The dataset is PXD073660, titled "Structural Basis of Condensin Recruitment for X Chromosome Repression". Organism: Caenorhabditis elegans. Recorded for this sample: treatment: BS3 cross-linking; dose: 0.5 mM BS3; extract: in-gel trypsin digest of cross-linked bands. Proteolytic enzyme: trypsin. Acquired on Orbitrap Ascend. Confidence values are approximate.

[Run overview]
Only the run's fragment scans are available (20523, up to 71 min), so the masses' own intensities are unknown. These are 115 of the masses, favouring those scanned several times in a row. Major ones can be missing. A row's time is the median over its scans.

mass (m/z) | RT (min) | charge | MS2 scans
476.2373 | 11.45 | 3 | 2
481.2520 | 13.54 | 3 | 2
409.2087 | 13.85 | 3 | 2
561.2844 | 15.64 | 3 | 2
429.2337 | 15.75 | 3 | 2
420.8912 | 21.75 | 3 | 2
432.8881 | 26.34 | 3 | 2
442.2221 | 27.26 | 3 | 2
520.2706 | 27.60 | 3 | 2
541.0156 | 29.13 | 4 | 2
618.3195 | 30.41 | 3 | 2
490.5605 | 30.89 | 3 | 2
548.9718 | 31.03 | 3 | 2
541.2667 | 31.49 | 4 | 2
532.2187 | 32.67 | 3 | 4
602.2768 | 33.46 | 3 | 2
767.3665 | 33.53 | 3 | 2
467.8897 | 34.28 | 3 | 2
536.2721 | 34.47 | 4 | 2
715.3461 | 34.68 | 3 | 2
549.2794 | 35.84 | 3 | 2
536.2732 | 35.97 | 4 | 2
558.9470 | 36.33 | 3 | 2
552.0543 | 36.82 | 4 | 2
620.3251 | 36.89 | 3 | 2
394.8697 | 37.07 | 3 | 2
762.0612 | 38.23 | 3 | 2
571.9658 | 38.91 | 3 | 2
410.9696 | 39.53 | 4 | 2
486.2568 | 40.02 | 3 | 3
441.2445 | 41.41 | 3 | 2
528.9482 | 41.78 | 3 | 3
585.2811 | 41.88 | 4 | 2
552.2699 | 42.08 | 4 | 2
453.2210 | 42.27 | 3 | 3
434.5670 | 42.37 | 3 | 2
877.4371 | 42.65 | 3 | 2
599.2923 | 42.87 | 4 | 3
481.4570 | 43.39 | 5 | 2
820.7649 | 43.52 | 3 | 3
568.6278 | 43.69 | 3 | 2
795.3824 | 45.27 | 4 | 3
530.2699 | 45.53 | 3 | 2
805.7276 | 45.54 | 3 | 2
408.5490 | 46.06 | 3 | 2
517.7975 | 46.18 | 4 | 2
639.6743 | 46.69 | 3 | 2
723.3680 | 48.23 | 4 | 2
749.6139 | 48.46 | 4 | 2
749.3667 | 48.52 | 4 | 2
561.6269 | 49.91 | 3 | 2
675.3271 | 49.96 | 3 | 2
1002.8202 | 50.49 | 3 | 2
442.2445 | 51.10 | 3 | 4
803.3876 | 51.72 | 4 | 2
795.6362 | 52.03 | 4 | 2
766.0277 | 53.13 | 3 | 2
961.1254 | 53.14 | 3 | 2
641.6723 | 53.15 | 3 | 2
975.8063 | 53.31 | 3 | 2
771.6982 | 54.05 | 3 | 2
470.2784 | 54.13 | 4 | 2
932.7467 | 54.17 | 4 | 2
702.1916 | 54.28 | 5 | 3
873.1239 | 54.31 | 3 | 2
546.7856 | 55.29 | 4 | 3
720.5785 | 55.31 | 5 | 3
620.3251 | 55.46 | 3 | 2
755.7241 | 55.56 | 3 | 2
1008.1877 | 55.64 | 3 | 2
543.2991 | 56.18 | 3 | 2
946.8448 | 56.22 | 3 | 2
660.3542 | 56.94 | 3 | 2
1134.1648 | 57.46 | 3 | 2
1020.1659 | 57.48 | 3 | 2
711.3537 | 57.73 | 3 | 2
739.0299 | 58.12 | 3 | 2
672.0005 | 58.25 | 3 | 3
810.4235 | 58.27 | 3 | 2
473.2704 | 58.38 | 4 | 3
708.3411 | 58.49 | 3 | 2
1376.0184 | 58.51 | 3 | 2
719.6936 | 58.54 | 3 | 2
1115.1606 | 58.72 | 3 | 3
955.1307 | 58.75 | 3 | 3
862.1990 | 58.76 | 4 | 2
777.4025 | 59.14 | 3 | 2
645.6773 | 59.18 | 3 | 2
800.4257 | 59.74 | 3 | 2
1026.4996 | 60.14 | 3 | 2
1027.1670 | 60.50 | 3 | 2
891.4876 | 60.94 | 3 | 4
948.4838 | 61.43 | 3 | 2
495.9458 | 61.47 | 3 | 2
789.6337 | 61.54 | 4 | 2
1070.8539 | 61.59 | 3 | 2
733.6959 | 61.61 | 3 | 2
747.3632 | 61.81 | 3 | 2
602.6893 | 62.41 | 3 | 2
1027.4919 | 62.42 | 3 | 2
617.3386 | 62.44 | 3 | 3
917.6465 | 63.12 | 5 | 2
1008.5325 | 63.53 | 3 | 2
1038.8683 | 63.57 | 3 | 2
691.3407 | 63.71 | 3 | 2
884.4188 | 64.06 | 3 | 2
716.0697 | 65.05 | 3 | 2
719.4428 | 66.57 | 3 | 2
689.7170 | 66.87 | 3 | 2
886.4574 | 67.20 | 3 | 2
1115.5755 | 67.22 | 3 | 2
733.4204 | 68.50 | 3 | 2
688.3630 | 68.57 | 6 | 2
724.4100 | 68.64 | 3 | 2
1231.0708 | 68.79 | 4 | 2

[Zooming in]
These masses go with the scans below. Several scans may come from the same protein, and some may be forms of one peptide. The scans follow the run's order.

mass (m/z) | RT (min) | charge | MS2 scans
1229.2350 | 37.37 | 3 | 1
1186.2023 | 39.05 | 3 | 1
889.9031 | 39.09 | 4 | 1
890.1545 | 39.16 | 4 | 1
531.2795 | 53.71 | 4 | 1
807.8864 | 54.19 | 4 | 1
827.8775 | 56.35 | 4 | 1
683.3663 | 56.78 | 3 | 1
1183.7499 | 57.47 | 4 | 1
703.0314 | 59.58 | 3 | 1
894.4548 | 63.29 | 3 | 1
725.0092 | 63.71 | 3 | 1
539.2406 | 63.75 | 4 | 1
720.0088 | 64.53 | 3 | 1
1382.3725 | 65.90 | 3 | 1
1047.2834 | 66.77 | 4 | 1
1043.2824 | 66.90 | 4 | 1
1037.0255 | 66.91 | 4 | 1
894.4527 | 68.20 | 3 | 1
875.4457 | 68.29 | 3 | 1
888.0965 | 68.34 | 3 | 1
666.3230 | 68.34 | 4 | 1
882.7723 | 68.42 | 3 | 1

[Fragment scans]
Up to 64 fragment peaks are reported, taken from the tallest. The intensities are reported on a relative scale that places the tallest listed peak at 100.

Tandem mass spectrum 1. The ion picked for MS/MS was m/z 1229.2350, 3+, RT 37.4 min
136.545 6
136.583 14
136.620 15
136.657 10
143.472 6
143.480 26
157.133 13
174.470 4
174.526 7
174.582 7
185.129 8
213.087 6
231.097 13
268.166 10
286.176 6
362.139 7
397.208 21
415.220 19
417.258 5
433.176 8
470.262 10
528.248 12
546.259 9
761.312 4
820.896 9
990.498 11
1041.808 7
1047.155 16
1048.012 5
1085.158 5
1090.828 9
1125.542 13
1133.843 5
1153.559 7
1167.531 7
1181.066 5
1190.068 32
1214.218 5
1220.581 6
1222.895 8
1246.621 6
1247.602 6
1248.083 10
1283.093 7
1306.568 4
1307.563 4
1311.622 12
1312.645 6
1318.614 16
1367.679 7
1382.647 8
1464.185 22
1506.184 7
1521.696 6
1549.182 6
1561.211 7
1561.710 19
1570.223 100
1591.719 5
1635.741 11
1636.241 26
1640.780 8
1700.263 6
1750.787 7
Peak annotations: a2 157.133, b2 185.129, int(PD) 213.087, int(TE) 231.097, b3-H2O 268.166, b3 286.176, int(TEM) 362.139, b4-H2O 397.208, b4 415.220, y3 417.258, b5-H2O 528.248, b5 546.259, y15++ 820.896, y9 990.498, y20++ 1125.542, y30+++ 1133.843, y10 1153.559, y31+++ 1167.531, y21-H2O++ 1181.066, y21++ 1190.068, parent-H2O+++ 1222.895, y23++ 1283.093, b12 1306.568, b12 13C 1307.563, y24++ 1318.614, y25++ 1382.647, y26++ 1464.185, y27++ 1521.696, b29-H2O++ 1561.211, b29-H2O++ 13C 1561.710, b14 1591.719, y29++ 1635.741, y29++ 13C 1636.241, y15 1640.780, y30++ 1700.263, y31++ 1750.787
Possible identities:
- ALTEMPDYQAADERPNNQPTTSTYGTANTENRK at M+1, secure, 99%
Protein: Condensin complex subunit dpy-26 (dpy-26, G5EGE9)

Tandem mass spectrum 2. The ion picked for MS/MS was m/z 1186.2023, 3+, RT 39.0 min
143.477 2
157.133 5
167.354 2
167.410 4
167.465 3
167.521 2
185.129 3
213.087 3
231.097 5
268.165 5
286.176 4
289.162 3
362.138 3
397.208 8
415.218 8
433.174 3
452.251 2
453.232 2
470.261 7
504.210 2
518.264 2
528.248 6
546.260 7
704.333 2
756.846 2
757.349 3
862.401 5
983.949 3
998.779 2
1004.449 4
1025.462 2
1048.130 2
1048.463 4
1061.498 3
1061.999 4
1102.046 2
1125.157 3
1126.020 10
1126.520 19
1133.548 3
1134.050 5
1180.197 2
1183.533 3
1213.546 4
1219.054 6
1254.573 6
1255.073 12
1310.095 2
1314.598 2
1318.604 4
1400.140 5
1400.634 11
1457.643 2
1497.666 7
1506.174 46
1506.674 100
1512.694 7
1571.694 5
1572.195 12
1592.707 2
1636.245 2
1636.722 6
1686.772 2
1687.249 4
Peak annotations: a2 157.133, b2 185.129, int(PD) 213.087, int(TE) 231.097, b3-H2O 268.165, b3 286.176, y2 289.162, int(TEM) 362.138, b4-H2O 397.208, b4 415.218, int(PDYQ) 504.210, a5 518.264, b5-H2O 528.248, b5 546.260, y6 704.333, y14++ 756.846, y14++ 13C 757.349, y8 862.401, y9 1025.462, y19++ 1061.498, y19++ 13C 1061.999, y20++ 1126.020, y10 1126.520, parent-H2O+++ 1180.197, y21++ 1183.533, y11 1213.546, y22++ 1219.054, y23++ 1254.573, y23++ 13C 1255.073, y24-NH3++ 1310.095, y12 1314.598, y24++ 1318.604, y25++ 1400.140, y25++ 13C 1400.634, y26++ 1457.643, y27-NH3++ 1497.666, y27++ 1506.174, y27++ 13C 1506.674, y14 1512.694, y28++ 1571.694, y28++ 13C 1572.195
Possible identities:
- ALTEMPDYQAADERPNNQPTTSTYGTANTENR, secure, 99%
Protein: Condensin complex subunit dpy-26 (dpy-26, G5EGE9)

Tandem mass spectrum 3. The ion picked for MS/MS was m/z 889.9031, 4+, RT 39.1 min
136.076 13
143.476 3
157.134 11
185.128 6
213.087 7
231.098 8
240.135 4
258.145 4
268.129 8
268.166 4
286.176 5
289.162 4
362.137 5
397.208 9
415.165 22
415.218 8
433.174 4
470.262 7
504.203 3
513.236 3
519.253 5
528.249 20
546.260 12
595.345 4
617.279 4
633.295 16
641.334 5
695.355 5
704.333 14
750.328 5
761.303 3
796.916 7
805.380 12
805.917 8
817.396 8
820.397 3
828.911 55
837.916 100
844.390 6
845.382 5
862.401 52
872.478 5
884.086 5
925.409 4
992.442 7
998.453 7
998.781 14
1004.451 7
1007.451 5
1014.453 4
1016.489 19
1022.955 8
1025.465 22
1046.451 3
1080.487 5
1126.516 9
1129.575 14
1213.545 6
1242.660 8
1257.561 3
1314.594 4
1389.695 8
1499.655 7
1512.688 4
Same neutral mass as scan 2, at another charge and at about the same time. Recurring here: that scan's y2, y6, y8, y9, y10, y11, y12 and y14.
Peak annotations: immonium Y 136.076, a2 157.134, b2 185.128, int(PD) 213.087, int(TE) 231.098, b3-H2O 268.166, b3 286.176, y2 289.162, int(TEM) 362.137, b4-H2O 397.208, b4 415.218, y9++ 513.236, y4 519.253, b5-H2O 528.249, b5 546.260, y5 633.295, y6 704.333, y7 805.380, y8-H2O 844.390, y8-NH3 845.382, y8 862.401, y27+++ 1004.451, y9-H2O 1007.451, b18++ 1022.955, y9 1025.465, y10 1126.516, y11 1213.545, b23-H2O++ 1257.561, y12 1314.594, y14 1512.688
Possible identities:
- ALTEMPDYQAADERPNNQPTTSTYGTANTENR, probable, 90%
Protein: Condensin complex subunit dpy-26 (dpy-26, G5EGE9)

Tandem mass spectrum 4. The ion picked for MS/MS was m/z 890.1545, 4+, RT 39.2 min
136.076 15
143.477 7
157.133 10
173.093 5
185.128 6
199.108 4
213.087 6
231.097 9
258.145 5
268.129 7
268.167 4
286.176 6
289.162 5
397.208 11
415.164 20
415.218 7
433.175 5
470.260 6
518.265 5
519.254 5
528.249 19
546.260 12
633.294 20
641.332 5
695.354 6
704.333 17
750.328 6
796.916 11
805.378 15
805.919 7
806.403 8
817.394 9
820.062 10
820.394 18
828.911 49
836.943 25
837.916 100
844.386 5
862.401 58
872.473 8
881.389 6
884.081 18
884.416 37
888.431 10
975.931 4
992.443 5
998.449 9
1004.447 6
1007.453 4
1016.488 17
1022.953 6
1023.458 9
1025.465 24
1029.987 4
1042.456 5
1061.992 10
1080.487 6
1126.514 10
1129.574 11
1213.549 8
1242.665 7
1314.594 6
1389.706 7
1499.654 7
Peak annotations: immonium Y 136.076, a2 157.133, b2 185.128, b3-H2O 268.167, b3 286.176, y2 289.162, b4-H2O 397.208, b4 415.218, a5 518.265, y4 519.254, b5-H2O 528.249, b5 546.260, y5 633.294, y6 704.333, y7 805.378, y8-H2O 844.386, y8 862.401, y27+++ 1004.447, y9-H2O 1007.453, b18++ 1022.953, b18++ 13C 1023.458, y9 1025.465, y10 1126.514, y11 1213.549, y12 1314.594
Possible identities:
- ALTEMPDYQAADERPNNQPTTSTYGTANTENR at M+1, favoured, 75%
- ALTEMPDYQAADERPN[Deamidated]NQPTTSTYGTANTENR, outside chance, 5%
- ALTEMPDYQAADERPNN[Deamidated]QPTTSTYGTANTENR, outside chance, 5%
Protein: Condensin complex subunit dpy-26 (dpy-26, G5EGE9)

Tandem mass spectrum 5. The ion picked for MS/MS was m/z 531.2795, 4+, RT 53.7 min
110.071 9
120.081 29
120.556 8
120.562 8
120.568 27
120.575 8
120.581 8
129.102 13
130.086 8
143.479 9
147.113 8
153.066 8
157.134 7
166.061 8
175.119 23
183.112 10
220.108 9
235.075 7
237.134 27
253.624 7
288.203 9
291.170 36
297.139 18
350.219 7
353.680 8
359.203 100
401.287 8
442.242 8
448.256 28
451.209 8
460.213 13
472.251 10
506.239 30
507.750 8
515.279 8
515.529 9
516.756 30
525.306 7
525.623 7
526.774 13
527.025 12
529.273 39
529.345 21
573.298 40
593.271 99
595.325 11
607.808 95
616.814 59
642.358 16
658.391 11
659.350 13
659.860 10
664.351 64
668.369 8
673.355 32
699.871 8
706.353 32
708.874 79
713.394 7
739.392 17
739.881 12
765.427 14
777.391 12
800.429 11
Peak annotations: immonium H 110.071, y1 175.119, int(SM[Oxidation]) 235.075, b2 237.134, y4++ 253.624, y5++ 297.139, b3 350.219, y6++ 353.680, y3 359.203, y4-CH4SO 442.242, b8-H2O++ 451.209, b8++ 460.213, y4 506.239, b9-H2O++ 507.750, parent-CH4SO++++ 515.279, parent-CH4SO++++ 13C 515.529, b9++ 516.756, parent-H2O++++ 526.774, parent-NH3++++ 527.025, y5-CH4SO 529.273, b10++ 573.298, y5 593.271, b11-H2O++ 607.808, b11++ 616.814, y6-CH4SO 642.358, b12-H2O++ 664.351, b12++ 673.355, b13-H2O++ 699.871, y6 706.353, b13++ 708.874, y7-CH4SO 713.394, y7 777.391
Possible identities:
- VHINGC[Carbamidomethyl]HTLLSLALSM[Oxidation]PSR, secure, 99%
Protein: Condensin complex subunit dpy-26 (dpy-26, G5EGE9)

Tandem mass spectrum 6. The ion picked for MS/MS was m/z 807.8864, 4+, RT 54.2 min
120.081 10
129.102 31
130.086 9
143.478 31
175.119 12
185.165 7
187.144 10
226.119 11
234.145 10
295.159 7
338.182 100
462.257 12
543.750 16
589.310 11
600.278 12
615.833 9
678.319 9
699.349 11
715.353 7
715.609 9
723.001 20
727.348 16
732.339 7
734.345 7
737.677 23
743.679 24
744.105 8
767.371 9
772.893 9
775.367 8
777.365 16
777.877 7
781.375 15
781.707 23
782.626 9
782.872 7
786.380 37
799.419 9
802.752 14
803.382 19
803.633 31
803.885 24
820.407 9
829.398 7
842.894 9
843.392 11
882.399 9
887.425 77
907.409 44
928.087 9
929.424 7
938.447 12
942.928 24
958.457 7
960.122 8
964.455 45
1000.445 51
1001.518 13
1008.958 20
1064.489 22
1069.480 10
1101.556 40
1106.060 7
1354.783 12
Peak annotations: immonium F 120.081, y1 175.119, y2 338.182, b10++ 543.750, y4 600.278, b13++ 678.319, y5 699.349, b21+++ 743.679, b15++ 777.365, b22+++ 781.375, b22+++ 13C 781.707, y6 786.380, parent-H2O++++ 803.382, parent-NH3++++ 803.633, parent-NH3++++ 13C 803.885, y14-H2O++ 829.398, b16++ 842.894, b16++ 13C 843.392, y7 887.425, b17++ 907.409, b18++ 942.928, b27+++ 964.455, b19++ 1000.445, b20++ 1064.489, y9 1101.556
Possible identities:
- AADDRNETGRPATPTMEADKTLTSVFDYR, secure, 99%
Protein: Condensin complex subunit dpy-26 (dpy-26, G5EGE9)

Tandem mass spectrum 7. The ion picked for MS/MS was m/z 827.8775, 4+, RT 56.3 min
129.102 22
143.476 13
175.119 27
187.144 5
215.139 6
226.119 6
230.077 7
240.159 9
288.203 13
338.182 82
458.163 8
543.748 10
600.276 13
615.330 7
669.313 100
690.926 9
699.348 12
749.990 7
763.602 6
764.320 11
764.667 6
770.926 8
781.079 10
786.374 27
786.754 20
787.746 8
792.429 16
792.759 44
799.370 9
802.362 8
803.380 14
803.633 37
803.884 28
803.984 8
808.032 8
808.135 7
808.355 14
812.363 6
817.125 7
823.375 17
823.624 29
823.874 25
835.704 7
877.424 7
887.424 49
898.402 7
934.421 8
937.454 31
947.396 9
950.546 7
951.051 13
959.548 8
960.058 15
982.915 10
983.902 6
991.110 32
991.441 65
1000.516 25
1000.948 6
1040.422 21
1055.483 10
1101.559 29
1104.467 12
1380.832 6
Relative to scan 6, this peptide measures about 79.96 Da heavier. Recurring here: scan 6's b10++, y1, y2, y4, y5, y6, y7 and y9. Moved by the same mass, divided by the ion's charge: scan 6's b17++ to 947.396, b18++ to 982.915, b19++ to 1040.422, b20++ to 1104.467, b22+++ to 808.032.
Peak annotations: y1 175.119, int(TL-CO) 187.144, int(TL) 215.139, y2 338.182, b10++ 543.748, y4 600.276, y10++ 615.330, b13-H3PO4++ 669.313, y5 699.348, y26++++ 763.602, y6 786.374, parent-H3PO4++++ 803.380, parent-H3PO4++++ 13C 803.633, parent-H3PO4++++ 13C2 803.884, b22+++ 808.032, b15-H2O++ 808.355, parent-H2O++++ 823.375, parent-NH3++++ 823.624, parent-NH3++++ 13C 823.874, y7 887.424, b17-H3PO4++ 898.402, y16++ 937.454, b17++ 947.396, b18++ 982.915, b27+++ 991.110, b19-H3PO4++ 991.441, y8 1000.516, b19++ 1040.422, b20-H3PO4++ 1055.483, y9 1101.559, b20++ 1104.467
Possible identities:
- AADDRNETGRPAT[Phospho]PTMEADKTLTSVFDYR, favoured, 80%
Protein: Condensin complex subunit dpy-26 (dpy-26, G5EGE9), if the peptide is right

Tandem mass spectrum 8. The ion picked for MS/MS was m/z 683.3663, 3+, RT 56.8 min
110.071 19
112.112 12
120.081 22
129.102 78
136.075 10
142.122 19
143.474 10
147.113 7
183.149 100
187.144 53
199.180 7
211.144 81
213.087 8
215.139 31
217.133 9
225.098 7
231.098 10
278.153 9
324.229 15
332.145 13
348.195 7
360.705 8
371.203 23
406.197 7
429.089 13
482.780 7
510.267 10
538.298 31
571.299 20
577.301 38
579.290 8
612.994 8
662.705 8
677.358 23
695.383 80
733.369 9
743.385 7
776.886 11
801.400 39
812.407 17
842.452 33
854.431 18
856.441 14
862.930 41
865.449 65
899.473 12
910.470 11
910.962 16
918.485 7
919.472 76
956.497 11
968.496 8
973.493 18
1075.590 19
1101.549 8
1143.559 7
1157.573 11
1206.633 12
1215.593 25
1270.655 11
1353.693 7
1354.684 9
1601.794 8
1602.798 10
Peak annotations: immonium H 110.071, a1 112.112, immonium F 120.081, y1-H2O 129.102, y1 147.113, a2 183.149, int(LT-CO) 187.144, b2 211.144, int(LT) 215.139, int(SH) 225.098, b3 324.229, y6++ 348.195, b7++ 360.705, y3 371.203, b10++ 538.298, b12++ 677.358, y6 695.383, y12++ 733.369, y13++ 776.886, y14++ 812.407, y7 842.452, y15++ 862.930, y16-H2O++ 910.470, y16-NH3++ 910.962, y16++ 919.472, y8 973.493, b10 1075.590, y9 1101.549, b11 1206.633, y10 1215.593, b12 1353.693
Possible identities:
- [Delta:H(2)C(2)]-LALTASHINQMFPNIHSK, favoured, 70%
Protein: Condensin complex subunit dpy-26 (dpy-26, G5EGE9), if the peptide is right

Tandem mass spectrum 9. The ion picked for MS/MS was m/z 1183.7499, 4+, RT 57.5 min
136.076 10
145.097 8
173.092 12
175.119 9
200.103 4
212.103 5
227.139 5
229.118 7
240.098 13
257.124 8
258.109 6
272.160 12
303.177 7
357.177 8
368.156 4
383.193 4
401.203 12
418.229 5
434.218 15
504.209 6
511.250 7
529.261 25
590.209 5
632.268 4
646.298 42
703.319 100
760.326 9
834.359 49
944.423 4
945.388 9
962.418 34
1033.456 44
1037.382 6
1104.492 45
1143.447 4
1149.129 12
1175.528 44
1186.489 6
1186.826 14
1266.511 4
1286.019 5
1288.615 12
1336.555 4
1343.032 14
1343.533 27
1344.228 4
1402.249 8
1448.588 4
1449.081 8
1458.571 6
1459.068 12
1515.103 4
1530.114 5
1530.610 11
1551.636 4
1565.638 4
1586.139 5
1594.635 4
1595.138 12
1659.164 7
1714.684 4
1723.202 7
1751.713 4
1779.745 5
Peak annotations: immonium Y 136.076, a2 145.097, b2 173.092, y1 175.119, int(AQ) 200.103, int(PN) 212.103, int(VE) 229.118, int(EQ-H2O) 240.098, int(QQ) 257.124, int(EQ) 258.109, b3 272.160, y2 303.177, int(VEQ) 357.177, b4-H2O 383.193, b4 401.203, y3 434.218, int(PNYE) 504.209, b5-H2O 511.250, b5 529.261, int(PFDDD) 590.209, int(PNYEQ) 632.268, y5 646.298, y6 703.319, int(PNYEQQ) 760.326, y7 834.359, y8-NH3 945.388, y8 962.418, y9 1033.456, y10 1104.492, y11 1175.528, y12 1288.615, b22++ 1343.032, b22++ 13C 1343.533, b24++ 1448.588, b24++ 13C 1449.081, b25++ 1530.114, b25++ 13C 1530.610, b14 1565.638, b26++ 1594.635, b26++ 13C 1595.138
Possible identities:
- TAVEQPFDDDFANDYYDEDRYDPNYEQQLAAAQMGPDMQR, secure, 99%
Protein: Condensin complex subunit dpy-26 (dpy-26, G5EGE9)

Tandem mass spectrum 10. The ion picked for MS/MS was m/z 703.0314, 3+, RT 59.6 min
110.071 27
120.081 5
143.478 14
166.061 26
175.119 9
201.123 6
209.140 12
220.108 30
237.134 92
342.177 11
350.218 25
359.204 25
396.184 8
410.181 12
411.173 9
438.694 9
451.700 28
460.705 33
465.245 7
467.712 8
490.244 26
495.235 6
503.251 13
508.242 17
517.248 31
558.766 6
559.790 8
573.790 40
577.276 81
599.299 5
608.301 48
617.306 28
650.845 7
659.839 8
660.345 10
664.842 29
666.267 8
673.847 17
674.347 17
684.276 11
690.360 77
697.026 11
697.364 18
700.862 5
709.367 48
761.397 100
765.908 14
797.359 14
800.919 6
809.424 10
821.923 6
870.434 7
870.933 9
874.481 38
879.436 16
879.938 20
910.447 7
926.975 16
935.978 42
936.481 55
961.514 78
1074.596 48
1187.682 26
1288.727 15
Compared with scan 5, this peptide measures about 15.02 Da lighter. The peaks in common include scan 5's b2, b3, y1 and y3.
Peak annotations: immonium H 110.071, y1 175.119, int(LS) 201.123, a2 209.140, b2 237.134, y3-NH3 342.177, b3 350.218, y3 359.204, b7++ 410.181, b8-H2O++ 451.700, b8++ 460.705, b4 465.245, y4 490.244, b9-H2O++ 508.242, b9++ 517.248, b10++ 573.790, y5 577.276, b11-H2O++ 608.301, b11++ 617.306, b12-H2O++ 664.842, b12++ 673.847, b12++ 13C 674.347, y6 690.360, parent-H2O+++ 697.026, parent-H2O+++ 13C 697.364, b13++ 709.367, y7 761.397, b14++ 765.908, b15-NH3++ 800.919, b15++ 809.424, y15++ 821.923, y16-H2O++ 870.434, y16-H2O++ 13C 870.933, y8 874.481, y16++ 879.436, y16++ 13C 879.938, y17-H2O++ 926.975, y17++ 935.978, y17++ 13C 936.481, y9 961.514, y10 1074.596, y11 1187.682, y12 1288.727
Possible identities:
- VHIN[Deamidated]GC[Carbamidomethyl]HTLLSLALSMPSR, secure, 99%
Protein: Condensin complex subunit dpy-26 (dpy-26, G5EGE9)

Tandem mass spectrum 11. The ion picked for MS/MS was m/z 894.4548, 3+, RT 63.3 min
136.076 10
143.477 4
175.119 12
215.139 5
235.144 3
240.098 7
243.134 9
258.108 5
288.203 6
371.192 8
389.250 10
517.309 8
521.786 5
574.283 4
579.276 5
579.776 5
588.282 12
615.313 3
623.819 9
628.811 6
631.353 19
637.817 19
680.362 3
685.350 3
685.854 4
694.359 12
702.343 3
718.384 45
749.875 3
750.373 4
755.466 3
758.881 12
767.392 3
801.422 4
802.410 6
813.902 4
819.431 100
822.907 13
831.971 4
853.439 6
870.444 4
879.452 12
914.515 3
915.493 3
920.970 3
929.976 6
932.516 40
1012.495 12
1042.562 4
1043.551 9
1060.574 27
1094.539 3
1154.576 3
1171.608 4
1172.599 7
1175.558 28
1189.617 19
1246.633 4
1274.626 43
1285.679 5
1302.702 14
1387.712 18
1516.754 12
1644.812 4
Peak annotations: immonium Y 136.076, y1 175.119, int(LT) 215.139, int(EQ-H2O) 240.098, int(LE) 243.134, int(EQ) 258.108, y2 288.203, int(LEQ) 371.192, y3 389.250, y4 517.309, y9-H2O++ 521.786, y5 631.353, y6 718.384, y7-H2O 801.422, y7-NH3 802.410, y7 819.431, y8-NH3 915.493, y8 932.516, y9-H2O 1042.562, y9-NH3 1043.551, y9 1060.574, y10-H2O 1171.608, y10-NH3 1172.599, y10 1189.617, y11-NH3 1285.679, y11 1302.702
Possible identities:
- [Carbamidomethyl]-TDSLSMPSIQYVLEQLTSNQTLR, uncertain, 50%
- TD[Carbamidomethyl]SLSMPSIQYVLEQLTSNQTLR, outside chance, 25%
- TDSLSM[Carbamidomethyl]PSIQYVLEQLTSNQTLR, outside chance, 10%
Too few site-determining ions to place the modification firmly.
Protein: Condensin complex subunit dpy-26 (dpy-26, G5EGE9)

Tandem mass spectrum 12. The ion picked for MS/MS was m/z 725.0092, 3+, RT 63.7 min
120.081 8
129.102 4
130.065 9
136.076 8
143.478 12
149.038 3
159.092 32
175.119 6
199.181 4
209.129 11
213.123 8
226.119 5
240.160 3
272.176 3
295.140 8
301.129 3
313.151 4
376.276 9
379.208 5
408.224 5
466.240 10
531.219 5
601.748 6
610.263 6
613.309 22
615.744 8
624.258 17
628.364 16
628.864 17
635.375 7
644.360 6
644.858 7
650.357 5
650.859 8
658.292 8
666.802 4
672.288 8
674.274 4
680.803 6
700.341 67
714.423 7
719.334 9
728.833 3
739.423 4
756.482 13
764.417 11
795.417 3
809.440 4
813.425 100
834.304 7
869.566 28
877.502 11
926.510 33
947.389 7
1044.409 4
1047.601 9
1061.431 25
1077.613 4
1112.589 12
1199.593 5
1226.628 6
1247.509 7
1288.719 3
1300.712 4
Peak annotations: immonium F 120.081, immonium W 159.092, y1 175.119, int(NW) 301.129, y3 379.208, y4 466.240, b9++ 531.219, y5 613.309, b10-NH3++ 615.744, b10++ 624.258, b11-NH3++ 672.288, b6 674.274, b11++ 680.803, y6 700.341, parent-NH3+++ 719.334, b12-NH3++ 728.833, y7-H2O 795.417, y7 813.425, b7 834.304, y8 926.510, b8 947.389, b9-NH3 1044.409, b9 1061.431, y9 1112.589, y10 1226.628, b10 1247.509
Possible identities:
- GNK[Carbamidomethyl]DSDC[Carbamidomethyl]LNWLLSFSGFR, outside chance, 35%
- GNKD[Carbamidomethyl]SDC[Carbamidomethyl]LNWLLSFSGFR, outside chance, 15%
- GNKDSD[Carbamidomethyl]C[Carbamidomethyl]LNWLLSFSGFR, outside chance, 15%
- [Carbamidomethyl]-GNKDSDC[Carbamidomethyl]LNWLLSFSGFR, outside chance, 10%
Too few site-determining ions to place the modification firmly.
Protein: Condensin complex subunit dpy-26 (dpy-26, G5EGE9), if the peptide is right

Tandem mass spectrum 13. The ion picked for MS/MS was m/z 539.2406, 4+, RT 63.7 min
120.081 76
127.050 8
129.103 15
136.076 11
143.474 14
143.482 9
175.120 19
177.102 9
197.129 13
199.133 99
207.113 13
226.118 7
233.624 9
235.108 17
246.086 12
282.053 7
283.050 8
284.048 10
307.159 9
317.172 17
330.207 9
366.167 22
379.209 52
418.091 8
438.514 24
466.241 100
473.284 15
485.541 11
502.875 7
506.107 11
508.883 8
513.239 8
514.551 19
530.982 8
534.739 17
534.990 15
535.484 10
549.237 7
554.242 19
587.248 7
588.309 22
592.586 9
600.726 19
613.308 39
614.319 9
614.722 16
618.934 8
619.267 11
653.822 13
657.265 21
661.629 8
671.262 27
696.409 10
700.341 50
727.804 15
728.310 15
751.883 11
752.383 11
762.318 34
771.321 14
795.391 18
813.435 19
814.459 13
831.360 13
Peak annotations: immonium F 120.081, y1 175.120, int(SF-CO) 207.113, y4++ 233.624, int(SF) 235.108, y5++ 307.159, y3 379.209, y4 466.241, parent-H2O++++ 534.739, parent-H2O++++ 13C 534.990, y5 613.308, b10++ 614.722, y16+++ 661.629, b11++ 671.262, y6 700.341, b12++ 727.804, b12++ 13C 728.310, b13-H2O++ 762.318, b13++ 771.321
Possible identities:
- GNKDSDC[Carbamidomethyl]LNWLLSFSGFR with a calcium ion in place of two protons (+37.947 Da); the site is not settled, uncertain, 40%
Protein: Condensin complex subunit dpy-26 (dpy-26, G5EGE9), if the peptide is right

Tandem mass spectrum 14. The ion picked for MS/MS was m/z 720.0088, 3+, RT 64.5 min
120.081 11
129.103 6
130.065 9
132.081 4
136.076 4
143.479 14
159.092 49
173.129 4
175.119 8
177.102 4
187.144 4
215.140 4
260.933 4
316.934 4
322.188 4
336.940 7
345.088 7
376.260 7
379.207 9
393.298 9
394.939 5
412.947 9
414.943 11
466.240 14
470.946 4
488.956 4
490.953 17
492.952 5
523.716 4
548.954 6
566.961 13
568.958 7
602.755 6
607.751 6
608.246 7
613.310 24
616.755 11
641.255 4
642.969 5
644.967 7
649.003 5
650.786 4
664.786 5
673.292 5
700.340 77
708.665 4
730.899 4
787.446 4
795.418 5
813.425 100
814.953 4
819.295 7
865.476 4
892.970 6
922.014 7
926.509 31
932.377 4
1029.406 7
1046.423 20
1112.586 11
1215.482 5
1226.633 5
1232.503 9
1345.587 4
Peak annotations: immonium F 120.081, immonium W 159.092, y1 175.119, y2 322.188, y3 379.207, y4 466.240, b9++ 523.716, b10-H2O++ 607.751, b10-NH3++ 608.246, y5 613.310, b10++ 616.755, b6-H2O 641.255, b11-NH3++ 664.786, b11++ 673.292, y6 700.340, y7-H2O 795.418, y7 813.425, b7 819.295, y8 926.509, b8 932.377, b9 1046.423, y9 1112.586, b10-NH3 1215.482, y10 1226.633, b10 1232.503, b11 1345.587
Possible identities:
- [Acetyl]-GNKDSDC[Carbamidomethyl]LNWLLSFSGFR, uncertain, 60%
Protein: Condensin complex subunit dpy-26 (dpy-26, G5EGE9), if the peptide is right

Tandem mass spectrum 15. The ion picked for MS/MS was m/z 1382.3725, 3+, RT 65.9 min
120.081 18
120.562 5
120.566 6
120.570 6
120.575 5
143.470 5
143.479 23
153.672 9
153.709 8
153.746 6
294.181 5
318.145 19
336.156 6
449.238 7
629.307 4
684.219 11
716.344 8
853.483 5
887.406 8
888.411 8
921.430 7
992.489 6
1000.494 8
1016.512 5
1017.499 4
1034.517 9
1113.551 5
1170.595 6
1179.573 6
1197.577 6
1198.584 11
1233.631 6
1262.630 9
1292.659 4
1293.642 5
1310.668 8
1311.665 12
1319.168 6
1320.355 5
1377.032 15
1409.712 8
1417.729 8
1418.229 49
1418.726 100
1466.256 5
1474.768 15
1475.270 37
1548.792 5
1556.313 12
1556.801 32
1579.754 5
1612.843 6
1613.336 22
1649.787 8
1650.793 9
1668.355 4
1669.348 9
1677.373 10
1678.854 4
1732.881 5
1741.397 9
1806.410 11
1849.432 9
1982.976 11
Peak annotations: immonium F 120.081, y2 294.181, b3-H2O 318.145, b3 336.156, b4 449.238, y5 629.307, y6 716.344, y8 887.406, y8 13C 888.411, b8 921.430, y9 1000.494, b9-H2O 1016.512, b9-NH3 1017.499, b9 1034.517, y11 1170.595, b10-H2O 1179.573, b10 1197.577, y23++ 1262.630, b11-H2O 1292.659, b11-NH3 1293.642, b11 1310.668, b11 13C 1311.665, y24++ 1319.168, y26-NH3++ 1409.712, y26++ 1418.229, y26++ 13C 1418.726, y27-NH3++ 1466.256, y27++ 1474.768, y27++ 13C 1475.270, y28++ 1556.313, y28++ 13C 1556.801, y29++ 1612.843, y29++ 13C 1613.336, y30-NH3++ 1668.355, b15 1678.854
Possible identities:
- STFLSEQQLYLPTLGIEN[Deamidated]KPHVAFEMGLLGNSGMFFK, outside chance, 30%
Protein: Condensin complex subunit dpy-26 (dpy-26, G5EGE9), if the peptide is right

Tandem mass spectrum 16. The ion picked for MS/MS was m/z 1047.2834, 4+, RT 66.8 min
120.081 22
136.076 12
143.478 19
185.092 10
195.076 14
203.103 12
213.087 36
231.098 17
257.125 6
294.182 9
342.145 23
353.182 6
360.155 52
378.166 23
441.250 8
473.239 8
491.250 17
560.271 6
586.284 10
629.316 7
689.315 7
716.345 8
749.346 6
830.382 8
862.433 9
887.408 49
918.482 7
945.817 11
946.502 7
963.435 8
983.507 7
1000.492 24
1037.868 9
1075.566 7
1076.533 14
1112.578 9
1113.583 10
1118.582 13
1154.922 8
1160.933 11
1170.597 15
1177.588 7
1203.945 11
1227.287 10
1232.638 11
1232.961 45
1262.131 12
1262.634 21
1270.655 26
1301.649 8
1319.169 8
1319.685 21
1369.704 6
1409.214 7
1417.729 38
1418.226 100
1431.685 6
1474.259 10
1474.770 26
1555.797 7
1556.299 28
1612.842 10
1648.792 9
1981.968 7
Peak annotations: immonium F 120.081, immonium Y 136.076, a2 203.103, b2-H2O 213.087, b2 231.098, int(QQ) 257.125, y2 294.182, b3-H2O 360.155, b3 378.166, y3 441.250, b4-H2O 473.239, b4 491.250, b5-H2O 560.271, y5 629.316, b6-H2O 689.315, y6 716.345, y7 830.382, y8 887.408, b8 963.435, y9 1000.492, b9 1076.533, y10 1113.583, y11 1170.597, y33+++ 1232.638, y23++ 1262.131, y23++ 13C 1262.634, y12 1301.649, b24-H2O++ 1369.704, y26-NH3++ 1409.214, y26++ 1417.729, y26++ 13C 1418.226, y27++ 1474.259, y27++ 13C 1474.770, y28++ 1555.797, y15 1648.792, y18 1981.968
Possible identities:
- [Acetyl]-STFLSEQQLYLPTLGIENKPHVAFEMGLLGNSGMFFK, probable, 90%
Protein: Condensin complex subunit dpy-26 (dpy-26, G5EGE9)

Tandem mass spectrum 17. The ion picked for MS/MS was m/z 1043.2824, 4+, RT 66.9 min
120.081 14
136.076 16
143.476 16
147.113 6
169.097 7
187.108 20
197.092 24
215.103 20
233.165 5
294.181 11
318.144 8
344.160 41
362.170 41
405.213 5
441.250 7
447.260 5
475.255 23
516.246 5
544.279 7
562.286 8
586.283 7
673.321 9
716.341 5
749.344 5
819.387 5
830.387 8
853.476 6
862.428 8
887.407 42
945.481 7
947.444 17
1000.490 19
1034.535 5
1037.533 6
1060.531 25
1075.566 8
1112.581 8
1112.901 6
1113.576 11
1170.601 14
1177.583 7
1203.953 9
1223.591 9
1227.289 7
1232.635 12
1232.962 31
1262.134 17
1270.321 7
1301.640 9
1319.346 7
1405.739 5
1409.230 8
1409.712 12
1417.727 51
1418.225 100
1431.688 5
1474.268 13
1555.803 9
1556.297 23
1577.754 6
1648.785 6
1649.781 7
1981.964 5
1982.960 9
Compared with scan 16, the neutral mass is about 16.00 Da lighter. Recurring here: scan 16's y12, y15, y18, y23++, y26++, y27++, y28++ and y33+++. Shifted by that mass: scan 16's b3 to 362.170, b4 to 475.255, b8 to 947.444, b9 to 1060.531.
Peak annotations: immonium F 120.081, immonium Y 136.076, y1 147.113, a2 187.108, b2-H2O 197.092, b2 215.103, y2 294.181, b3-H2O 344.160, b3 362.170, int(QLY) 405.213, y3 441.250, a4 447.260, b4 475.255, b5-H2O 544.279, b5 562.286, b6-H2O 673.321, y6 716.341, b7 819.387, y7 830.387, y8 887.407, y26+++ 945.481, b8 947.444, y9 1000.490, y28+++ 1037.533, b9 1060.531, y10 1113.576, y11 1170.601, b10 1223.591, y33+++ 1232.635, y33+++ 13C 1232.962, y23++ 1262.134, y34+++ 1270.321, y12 1301.640, y35+++ 1319.346, y26++ 1417.727, y26++ 13C 1418.225, y27++ 1474.268, y28++ 1555.803, y28++ 13C 1556.297, y14 1577.754, y15 1648.785, y15 13C 1649.781, y18 1981.964, y18 13C 1982.960
Possible identities:
- [Delta:H(2)C(2)]-STFLSEQQLYLPTLGIENKPHVAFEMGLLGNSGMFFK, probable, 90%
Protein: Condensin complex subunit dpy-26 (dpy-26, G5EGE9)

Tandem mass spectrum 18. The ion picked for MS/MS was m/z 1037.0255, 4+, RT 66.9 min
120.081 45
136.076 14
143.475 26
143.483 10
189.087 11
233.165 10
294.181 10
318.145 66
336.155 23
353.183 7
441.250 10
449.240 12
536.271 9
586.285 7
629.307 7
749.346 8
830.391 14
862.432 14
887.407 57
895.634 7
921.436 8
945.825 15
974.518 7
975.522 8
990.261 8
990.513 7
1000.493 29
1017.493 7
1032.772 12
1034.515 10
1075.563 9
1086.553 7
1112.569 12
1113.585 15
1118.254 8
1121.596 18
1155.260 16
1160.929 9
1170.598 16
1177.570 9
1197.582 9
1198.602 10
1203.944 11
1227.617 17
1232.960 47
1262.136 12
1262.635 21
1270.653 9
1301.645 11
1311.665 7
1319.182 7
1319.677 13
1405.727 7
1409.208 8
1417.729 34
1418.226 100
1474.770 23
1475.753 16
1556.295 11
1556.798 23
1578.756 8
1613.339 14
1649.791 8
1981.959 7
Relative to scan 17, this peptide measures about 25.03 Da lighter. Recurring here: that scan's y3, y7, y8, y9, y10, y11, y12 and y18.
Peak annotations: immonium F 120.081, immonium Y 136.076, b2 189.087, y2 294.181, b3-H2O 318.145, b3 336.155, y3 441.250, b4 449.240, b5 536.271, y5 629.307, y7 830.391, y8 887.407, b8 921.436, y26+++ 945.825, y9 1000.493, b9-NH3 1017.493, parent-NH3++++ 1032.772, b9 1034.515, y29+++ 1075.563, y10 1113.585, y30+++ 1118.254, y31+++ 1160.929, y11 1170.598, y21++ 1177.570, b10 1197.582, y32+++ 1203.944, y33+++ 1232.960, y23++ 1262.635, y34+++ 1270.653, y12 1301.645, y24++ 1319.182, y35+++ 1319.677, y26-H2O++ 1409.208, y26++ 1418.226, y27++ 1474.770, y28++ 1556.295, y28++ 13C 1556.798, y18 1981.959
Possible identities:
- STFLSEQQLYLPTLGIEN[Deamidated]KPHVAFEMGLLGNSGMFFK, favoured, 80%
Protein: Condensin complex subunit dpy-26 (dpy-26, G5EGE9), if the peptide is right

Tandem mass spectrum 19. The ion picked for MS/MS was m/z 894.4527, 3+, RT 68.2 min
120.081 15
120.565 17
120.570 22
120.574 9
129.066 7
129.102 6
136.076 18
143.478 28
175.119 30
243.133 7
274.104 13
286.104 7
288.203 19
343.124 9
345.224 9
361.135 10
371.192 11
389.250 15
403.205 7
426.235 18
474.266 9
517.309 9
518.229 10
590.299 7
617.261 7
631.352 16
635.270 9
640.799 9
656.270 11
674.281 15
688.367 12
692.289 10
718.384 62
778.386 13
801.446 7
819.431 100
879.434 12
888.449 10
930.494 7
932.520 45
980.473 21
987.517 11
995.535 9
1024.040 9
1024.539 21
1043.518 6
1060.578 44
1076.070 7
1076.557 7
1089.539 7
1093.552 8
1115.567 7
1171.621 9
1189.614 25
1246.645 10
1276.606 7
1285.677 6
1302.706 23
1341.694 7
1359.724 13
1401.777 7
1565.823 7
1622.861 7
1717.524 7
Peak annotations: immonium Y 136.076, y1 175.119, int(LE) 243.133, b2 274.104, y2 288.203, b3-H2O 343.124, b3 361.135, int(LEQ) 371.192, y3 389.250, int(PSIQ) 426.235, y4 517.309, y5 631.352, b6-H2O 674.281, int(PSIQYV) 688.367, b6 692.289, y6 718.384, y7 819.431, parent-H2O+++ 888.449, y8 932.520, y17++ 995.535, y9 1060.578, y10 1189.614, y11-NH3 1285.677, y11 1302.706, y12 1401.777
Possible identities:
- TD[Carbamidomethyl]SLSMPSIQYVLEQLTSNQTLR, outside chance, 35%
- [Carbamidomethyl]-TDSLSMPSIQYVLEQLTSNQTLR, outside chance, 35%
Too few site-determining ions to place the modification firmly.
Protein: Condensin complex subunit dpy-26 (dpy-26, G5EGE9), if the peptide is right

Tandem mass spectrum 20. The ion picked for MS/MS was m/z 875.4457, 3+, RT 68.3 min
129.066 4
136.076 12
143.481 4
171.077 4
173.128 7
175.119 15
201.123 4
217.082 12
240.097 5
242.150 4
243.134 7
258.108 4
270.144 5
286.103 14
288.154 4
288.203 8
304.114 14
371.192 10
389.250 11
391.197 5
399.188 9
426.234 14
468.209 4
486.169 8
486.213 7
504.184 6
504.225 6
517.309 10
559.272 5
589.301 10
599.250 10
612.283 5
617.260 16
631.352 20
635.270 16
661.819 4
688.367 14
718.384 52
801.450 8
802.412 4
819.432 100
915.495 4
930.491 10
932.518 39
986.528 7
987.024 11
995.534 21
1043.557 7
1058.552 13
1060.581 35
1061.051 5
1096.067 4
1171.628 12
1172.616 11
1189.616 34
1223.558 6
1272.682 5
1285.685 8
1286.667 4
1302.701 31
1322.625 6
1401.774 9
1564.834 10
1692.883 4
Peak annotations: immonium Y 136.076, int(SL-CO) 173.128, y1 175.119, int(SL) 201.123, b2 217.082, int(EQ-H2O) 240.097, int(IQ) 242.150, int(LE) 243.134, int(EQ) 258.108, int(SLS-H2O) 270.144, b3-H2O 286.103, int(SLS) 288.154, y2 288.203, b3 304.114, int(LEQ) 371.192, y3 389.250, int(QYV) 391.197, b4-H2O 399.188, int(PSIQ) 426.234, b5 504.225, y4 517.309, int(PSIQY) 589.301, b6-H2O 617.260, y5 631.352, b6 635.270, int(PSIQYV) 688.367, y6 718.384, y7-NH3 802.412, y7 819.432, y8-NH3 915.495, y8 932.518, y17-H2O++ 986.528, y17-NH3++ 987.024, y17++ 995.534, y9-NH3 1043.557, y9 1060.581, y18++ 1061.051, y10 1189.616, b11 1223.558, y11-NH3 1285.685, y11 1302.701, b12 1322.625, y12 1401.774, y13 1564.834, y14 1692.883
Possible identities:
- TDSLSMPSIQYVLEQLTSNQTLR, secure, 99%
Protein: Condensin complex subunit dpy-26 (dpy-26, G5EGE9)

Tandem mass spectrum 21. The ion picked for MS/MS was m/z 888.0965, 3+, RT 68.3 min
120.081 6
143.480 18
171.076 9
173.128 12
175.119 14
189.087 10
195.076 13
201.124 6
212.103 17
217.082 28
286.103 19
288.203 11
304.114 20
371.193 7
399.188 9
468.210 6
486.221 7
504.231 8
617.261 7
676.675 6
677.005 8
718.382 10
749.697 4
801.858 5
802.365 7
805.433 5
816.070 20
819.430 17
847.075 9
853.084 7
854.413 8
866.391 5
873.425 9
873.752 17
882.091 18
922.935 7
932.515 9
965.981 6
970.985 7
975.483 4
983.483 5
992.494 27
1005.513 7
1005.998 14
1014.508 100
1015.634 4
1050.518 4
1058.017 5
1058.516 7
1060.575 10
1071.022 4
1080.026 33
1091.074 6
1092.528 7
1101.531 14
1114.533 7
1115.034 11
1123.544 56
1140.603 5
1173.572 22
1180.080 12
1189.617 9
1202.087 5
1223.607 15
Relative to scan 20, the neutral mass is about 37.95 Da heavier. Shared peaks include that scan's b3, b5, y1, y2, y6, y7, y8 and y9. Shifted by that mass, divided by the ion's charge: that scan's y17++ to 1014.508, y18++ to 1080.026.
Peak annotations: int(SL-CO) 173.128, y1 175.119, a2 189.087, int(SL) 201.124, b2 217.082, b3-H2O 286.103, y2 288.203, b3 304.114, b4-H2O 399.188, b5-H2O 486.221, b5 504.231, b6-H2O 617.261, y6 718.382, y21+++ 816.070, y7 819.430, y22+++ 854.413, parent-H2O+++ 882.091, y8 932.515, y16++ 965.981, y17-NH3++ 1005.998, y17++ 1014.508, y9 1060.575, y18-H2O++ 1071.022, y18++ 1080.026, y19-H2O++ 1114.533, y19-NH3++ 1115.034, y19++ 1123.544, y20++ 1180.080, y21++ 1223.607
Possible identities:
- TDSLSMPSIQYVLEQLTSNQTLR + a calcium ion in place of two protons (+37.947 Da) (site open), probable, 90%
Protein: Condensin complex subunit dpy-26 (dpy-26, G5EGE9)

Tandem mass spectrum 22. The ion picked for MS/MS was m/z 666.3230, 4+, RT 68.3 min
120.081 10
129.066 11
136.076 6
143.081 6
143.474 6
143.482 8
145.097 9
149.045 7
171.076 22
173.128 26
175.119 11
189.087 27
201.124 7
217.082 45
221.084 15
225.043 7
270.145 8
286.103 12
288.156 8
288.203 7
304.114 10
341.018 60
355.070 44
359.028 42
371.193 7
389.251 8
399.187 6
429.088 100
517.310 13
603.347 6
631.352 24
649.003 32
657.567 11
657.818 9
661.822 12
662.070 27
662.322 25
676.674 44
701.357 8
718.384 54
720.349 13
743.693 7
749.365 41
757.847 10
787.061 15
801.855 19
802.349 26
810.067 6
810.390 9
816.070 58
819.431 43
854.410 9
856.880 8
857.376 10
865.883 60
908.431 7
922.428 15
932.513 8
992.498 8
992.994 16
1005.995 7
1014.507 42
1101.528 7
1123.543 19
The same neutral mass as scan 21, at another charge and at about the same time. Shared peaks include scan 21's b3, y1, y2, y6, y7, y8, y17++ and y19++.
Peak annotations: immonium Y 136.076, y1 175.119, a2 189.087, b2 217.082, int(SLS-H2O) 270.145, b3-H2O 286.103, int(SLS) 288.156, y2 288.203, b3 304.114, y3 389.251, b4-H2O 399.187, y4 517.310, y5 631.352, parent-H2O++++ 661.822, parent-NH3++++ 662.070, parent-NH3++++ 13C 662.322, y6-NH3 701.357, y6 718.384, y7 819.431, y8 932.513, y17-NH3++ 1005.995, y17++ 1014.507, y19++ 1123.543
Possible identities:
- TDSLSMPSIQYVLEQLTSNQTLR plus a calcium ion in place of two protons (+37.947 Da), site not determined, probable, 90%
Protein: Condensin complex subunit dpy-26 (dpy-26, G5EGE9)

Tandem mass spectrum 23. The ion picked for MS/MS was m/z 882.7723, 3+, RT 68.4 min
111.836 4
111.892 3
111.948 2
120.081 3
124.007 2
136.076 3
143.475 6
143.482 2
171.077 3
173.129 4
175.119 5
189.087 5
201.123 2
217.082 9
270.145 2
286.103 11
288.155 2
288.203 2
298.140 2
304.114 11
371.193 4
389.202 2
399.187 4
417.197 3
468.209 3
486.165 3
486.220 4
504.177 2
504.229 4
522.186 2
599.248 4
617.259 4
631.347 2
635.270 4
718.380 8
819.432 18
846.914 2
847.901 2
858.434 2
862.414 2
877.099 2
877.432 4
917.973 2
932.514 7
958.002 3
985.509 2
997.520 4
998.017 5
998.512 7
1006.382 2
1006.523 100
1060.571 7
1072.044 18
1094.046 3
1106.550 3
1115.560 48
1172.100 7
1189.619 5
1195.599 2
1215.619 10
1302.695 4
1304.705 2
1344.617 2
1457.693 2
Peak annotations: none made
Possible identities: unknown

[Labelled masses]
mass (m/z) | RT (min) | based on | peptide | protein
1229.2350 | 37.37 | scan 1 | ALTEMPDYQAADERPNNQPTTSTYGTANTENRK at M+1 | dpy-26
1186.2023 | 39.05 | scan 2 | ALTEMPDYQAADERPNNQPTTSTYGTANTENR | dpy-26
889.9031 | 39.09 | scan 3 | ALTEMPDYQAADERPNNQPTTSTYGTANTENR | dpy-26
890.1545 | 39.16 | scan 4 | ALTEMPDYQAADERPNNQPTTSTYGTANTENR at M+1 (modification uncertain) | dpy-26
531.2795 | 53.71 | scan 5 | VHINGC[Carbamidomethyl]HTLLSLALSM[Oxidation]PSR | dpy-26
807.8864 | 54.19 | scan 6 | AADDRNETGRPATPTMEADKTLTSVFDYR | dpy-26
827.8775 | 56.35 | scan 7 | AADDRNETGRPAT[Phospho]PTMEADKTLTSVFDYR (uncertain) | dpy-26, if the peptide is right
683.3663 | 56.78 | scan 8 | [Delta:H(2)C(2)]-LALTASHINQMFPNIHSK (uncertain) | dpy-26, if the peptide is right
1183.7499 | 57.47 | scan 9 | TAVEQPFDDDFANDYYDEDRYDPNYEQQLAAAQMGPDMQR | dpy-26
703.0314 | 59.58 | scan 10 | VHIN[Deamidated]GC[Carbamidomethyl]HTLLSLALSMPSR | dpy-26
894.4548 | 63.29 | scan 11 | [Carbamidomethyl]-TDSLSMPSIQYVLEQLTSNQTLR (site uncertain) | dpy-26
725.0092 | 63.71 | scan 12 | GNK[Carbamidomethyl]DSDC[Carbamidomethyl]LNWLLSFSGFR (only a guess) | dpy-26, if the peptide is right
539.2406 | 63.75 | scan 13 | GNKDSDC[Carbamidomethyl]LNWLLSFSGFR + a calcium ion in place of two protons (+37.947 Da) (site open) (only a guess) | dpy-26, if the peptide is right
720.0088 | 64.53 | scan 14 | [Acetyl]-GNKDSDC[Carbamidomethyl]LNWLLSFSGFR (uncertain) | dpy-26, if the peptide is right
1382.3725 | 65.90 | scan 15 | STFLSEQQLYLPTLGIEN[Deamidated]KPHVAFEMGLLGNSGMFFK (only a guess) | dpy-26, if the peptide is right
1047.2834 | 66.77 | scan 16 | [Acetyl]-STFLSEQQLYLPTLGIENKPHVAFEMGLLGNSGMFFK | dpy-26
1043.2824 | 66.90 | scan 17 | [Delta:H(2)C(2)]-STFLSEQQLYLPTLGIENKPHVAFEMGLLGNSGMFFK | dpy-26
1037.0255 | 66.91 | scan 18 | STFLSEQQLYLPTLGIEN[Deamidated]KPHVAFEMGLLGNSGMFFK (uncertain) | dpy-26, if the peptide is right
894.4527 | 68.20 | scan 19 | TD[Carbamidomethyl]SLSMPSIQYVLEQLTSNQTLR (only a guess) | dpy-26, if the peptide is right
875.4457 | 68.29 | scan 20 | TDSLSMPSIQYVLEQLTSNQTLR | dpy-26
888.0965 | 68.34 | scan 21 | TDSLSMPSIQYVLEQLTSNQTLR + a calcium ion in place of two protons (+37.947 Da) (site open) | dpy-26
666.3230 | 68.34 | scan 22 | TDSLSMPSIQYVLEQLTSNQTLR plus a calcium ion in place of two protons (+37.947 Da), site not determined | dpy-26
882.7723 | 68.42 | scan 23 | not assigned | -

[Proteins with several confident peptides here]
- Scans 1, 2, 3, 4, 5, 6, 9, 10, 11, 16, 17, 20, 21 and 22: 7 peptides of Condensin complex subunit dpy-26 (dpy-26, G5EGE9). These scans cover residues 819-855, 918-957, 1018-1040, 1048-1076 and 1091-1142 of its 1263 residues. Scans 7, 8, 12, 13, 14, 15, 18 and 19 may belong here too.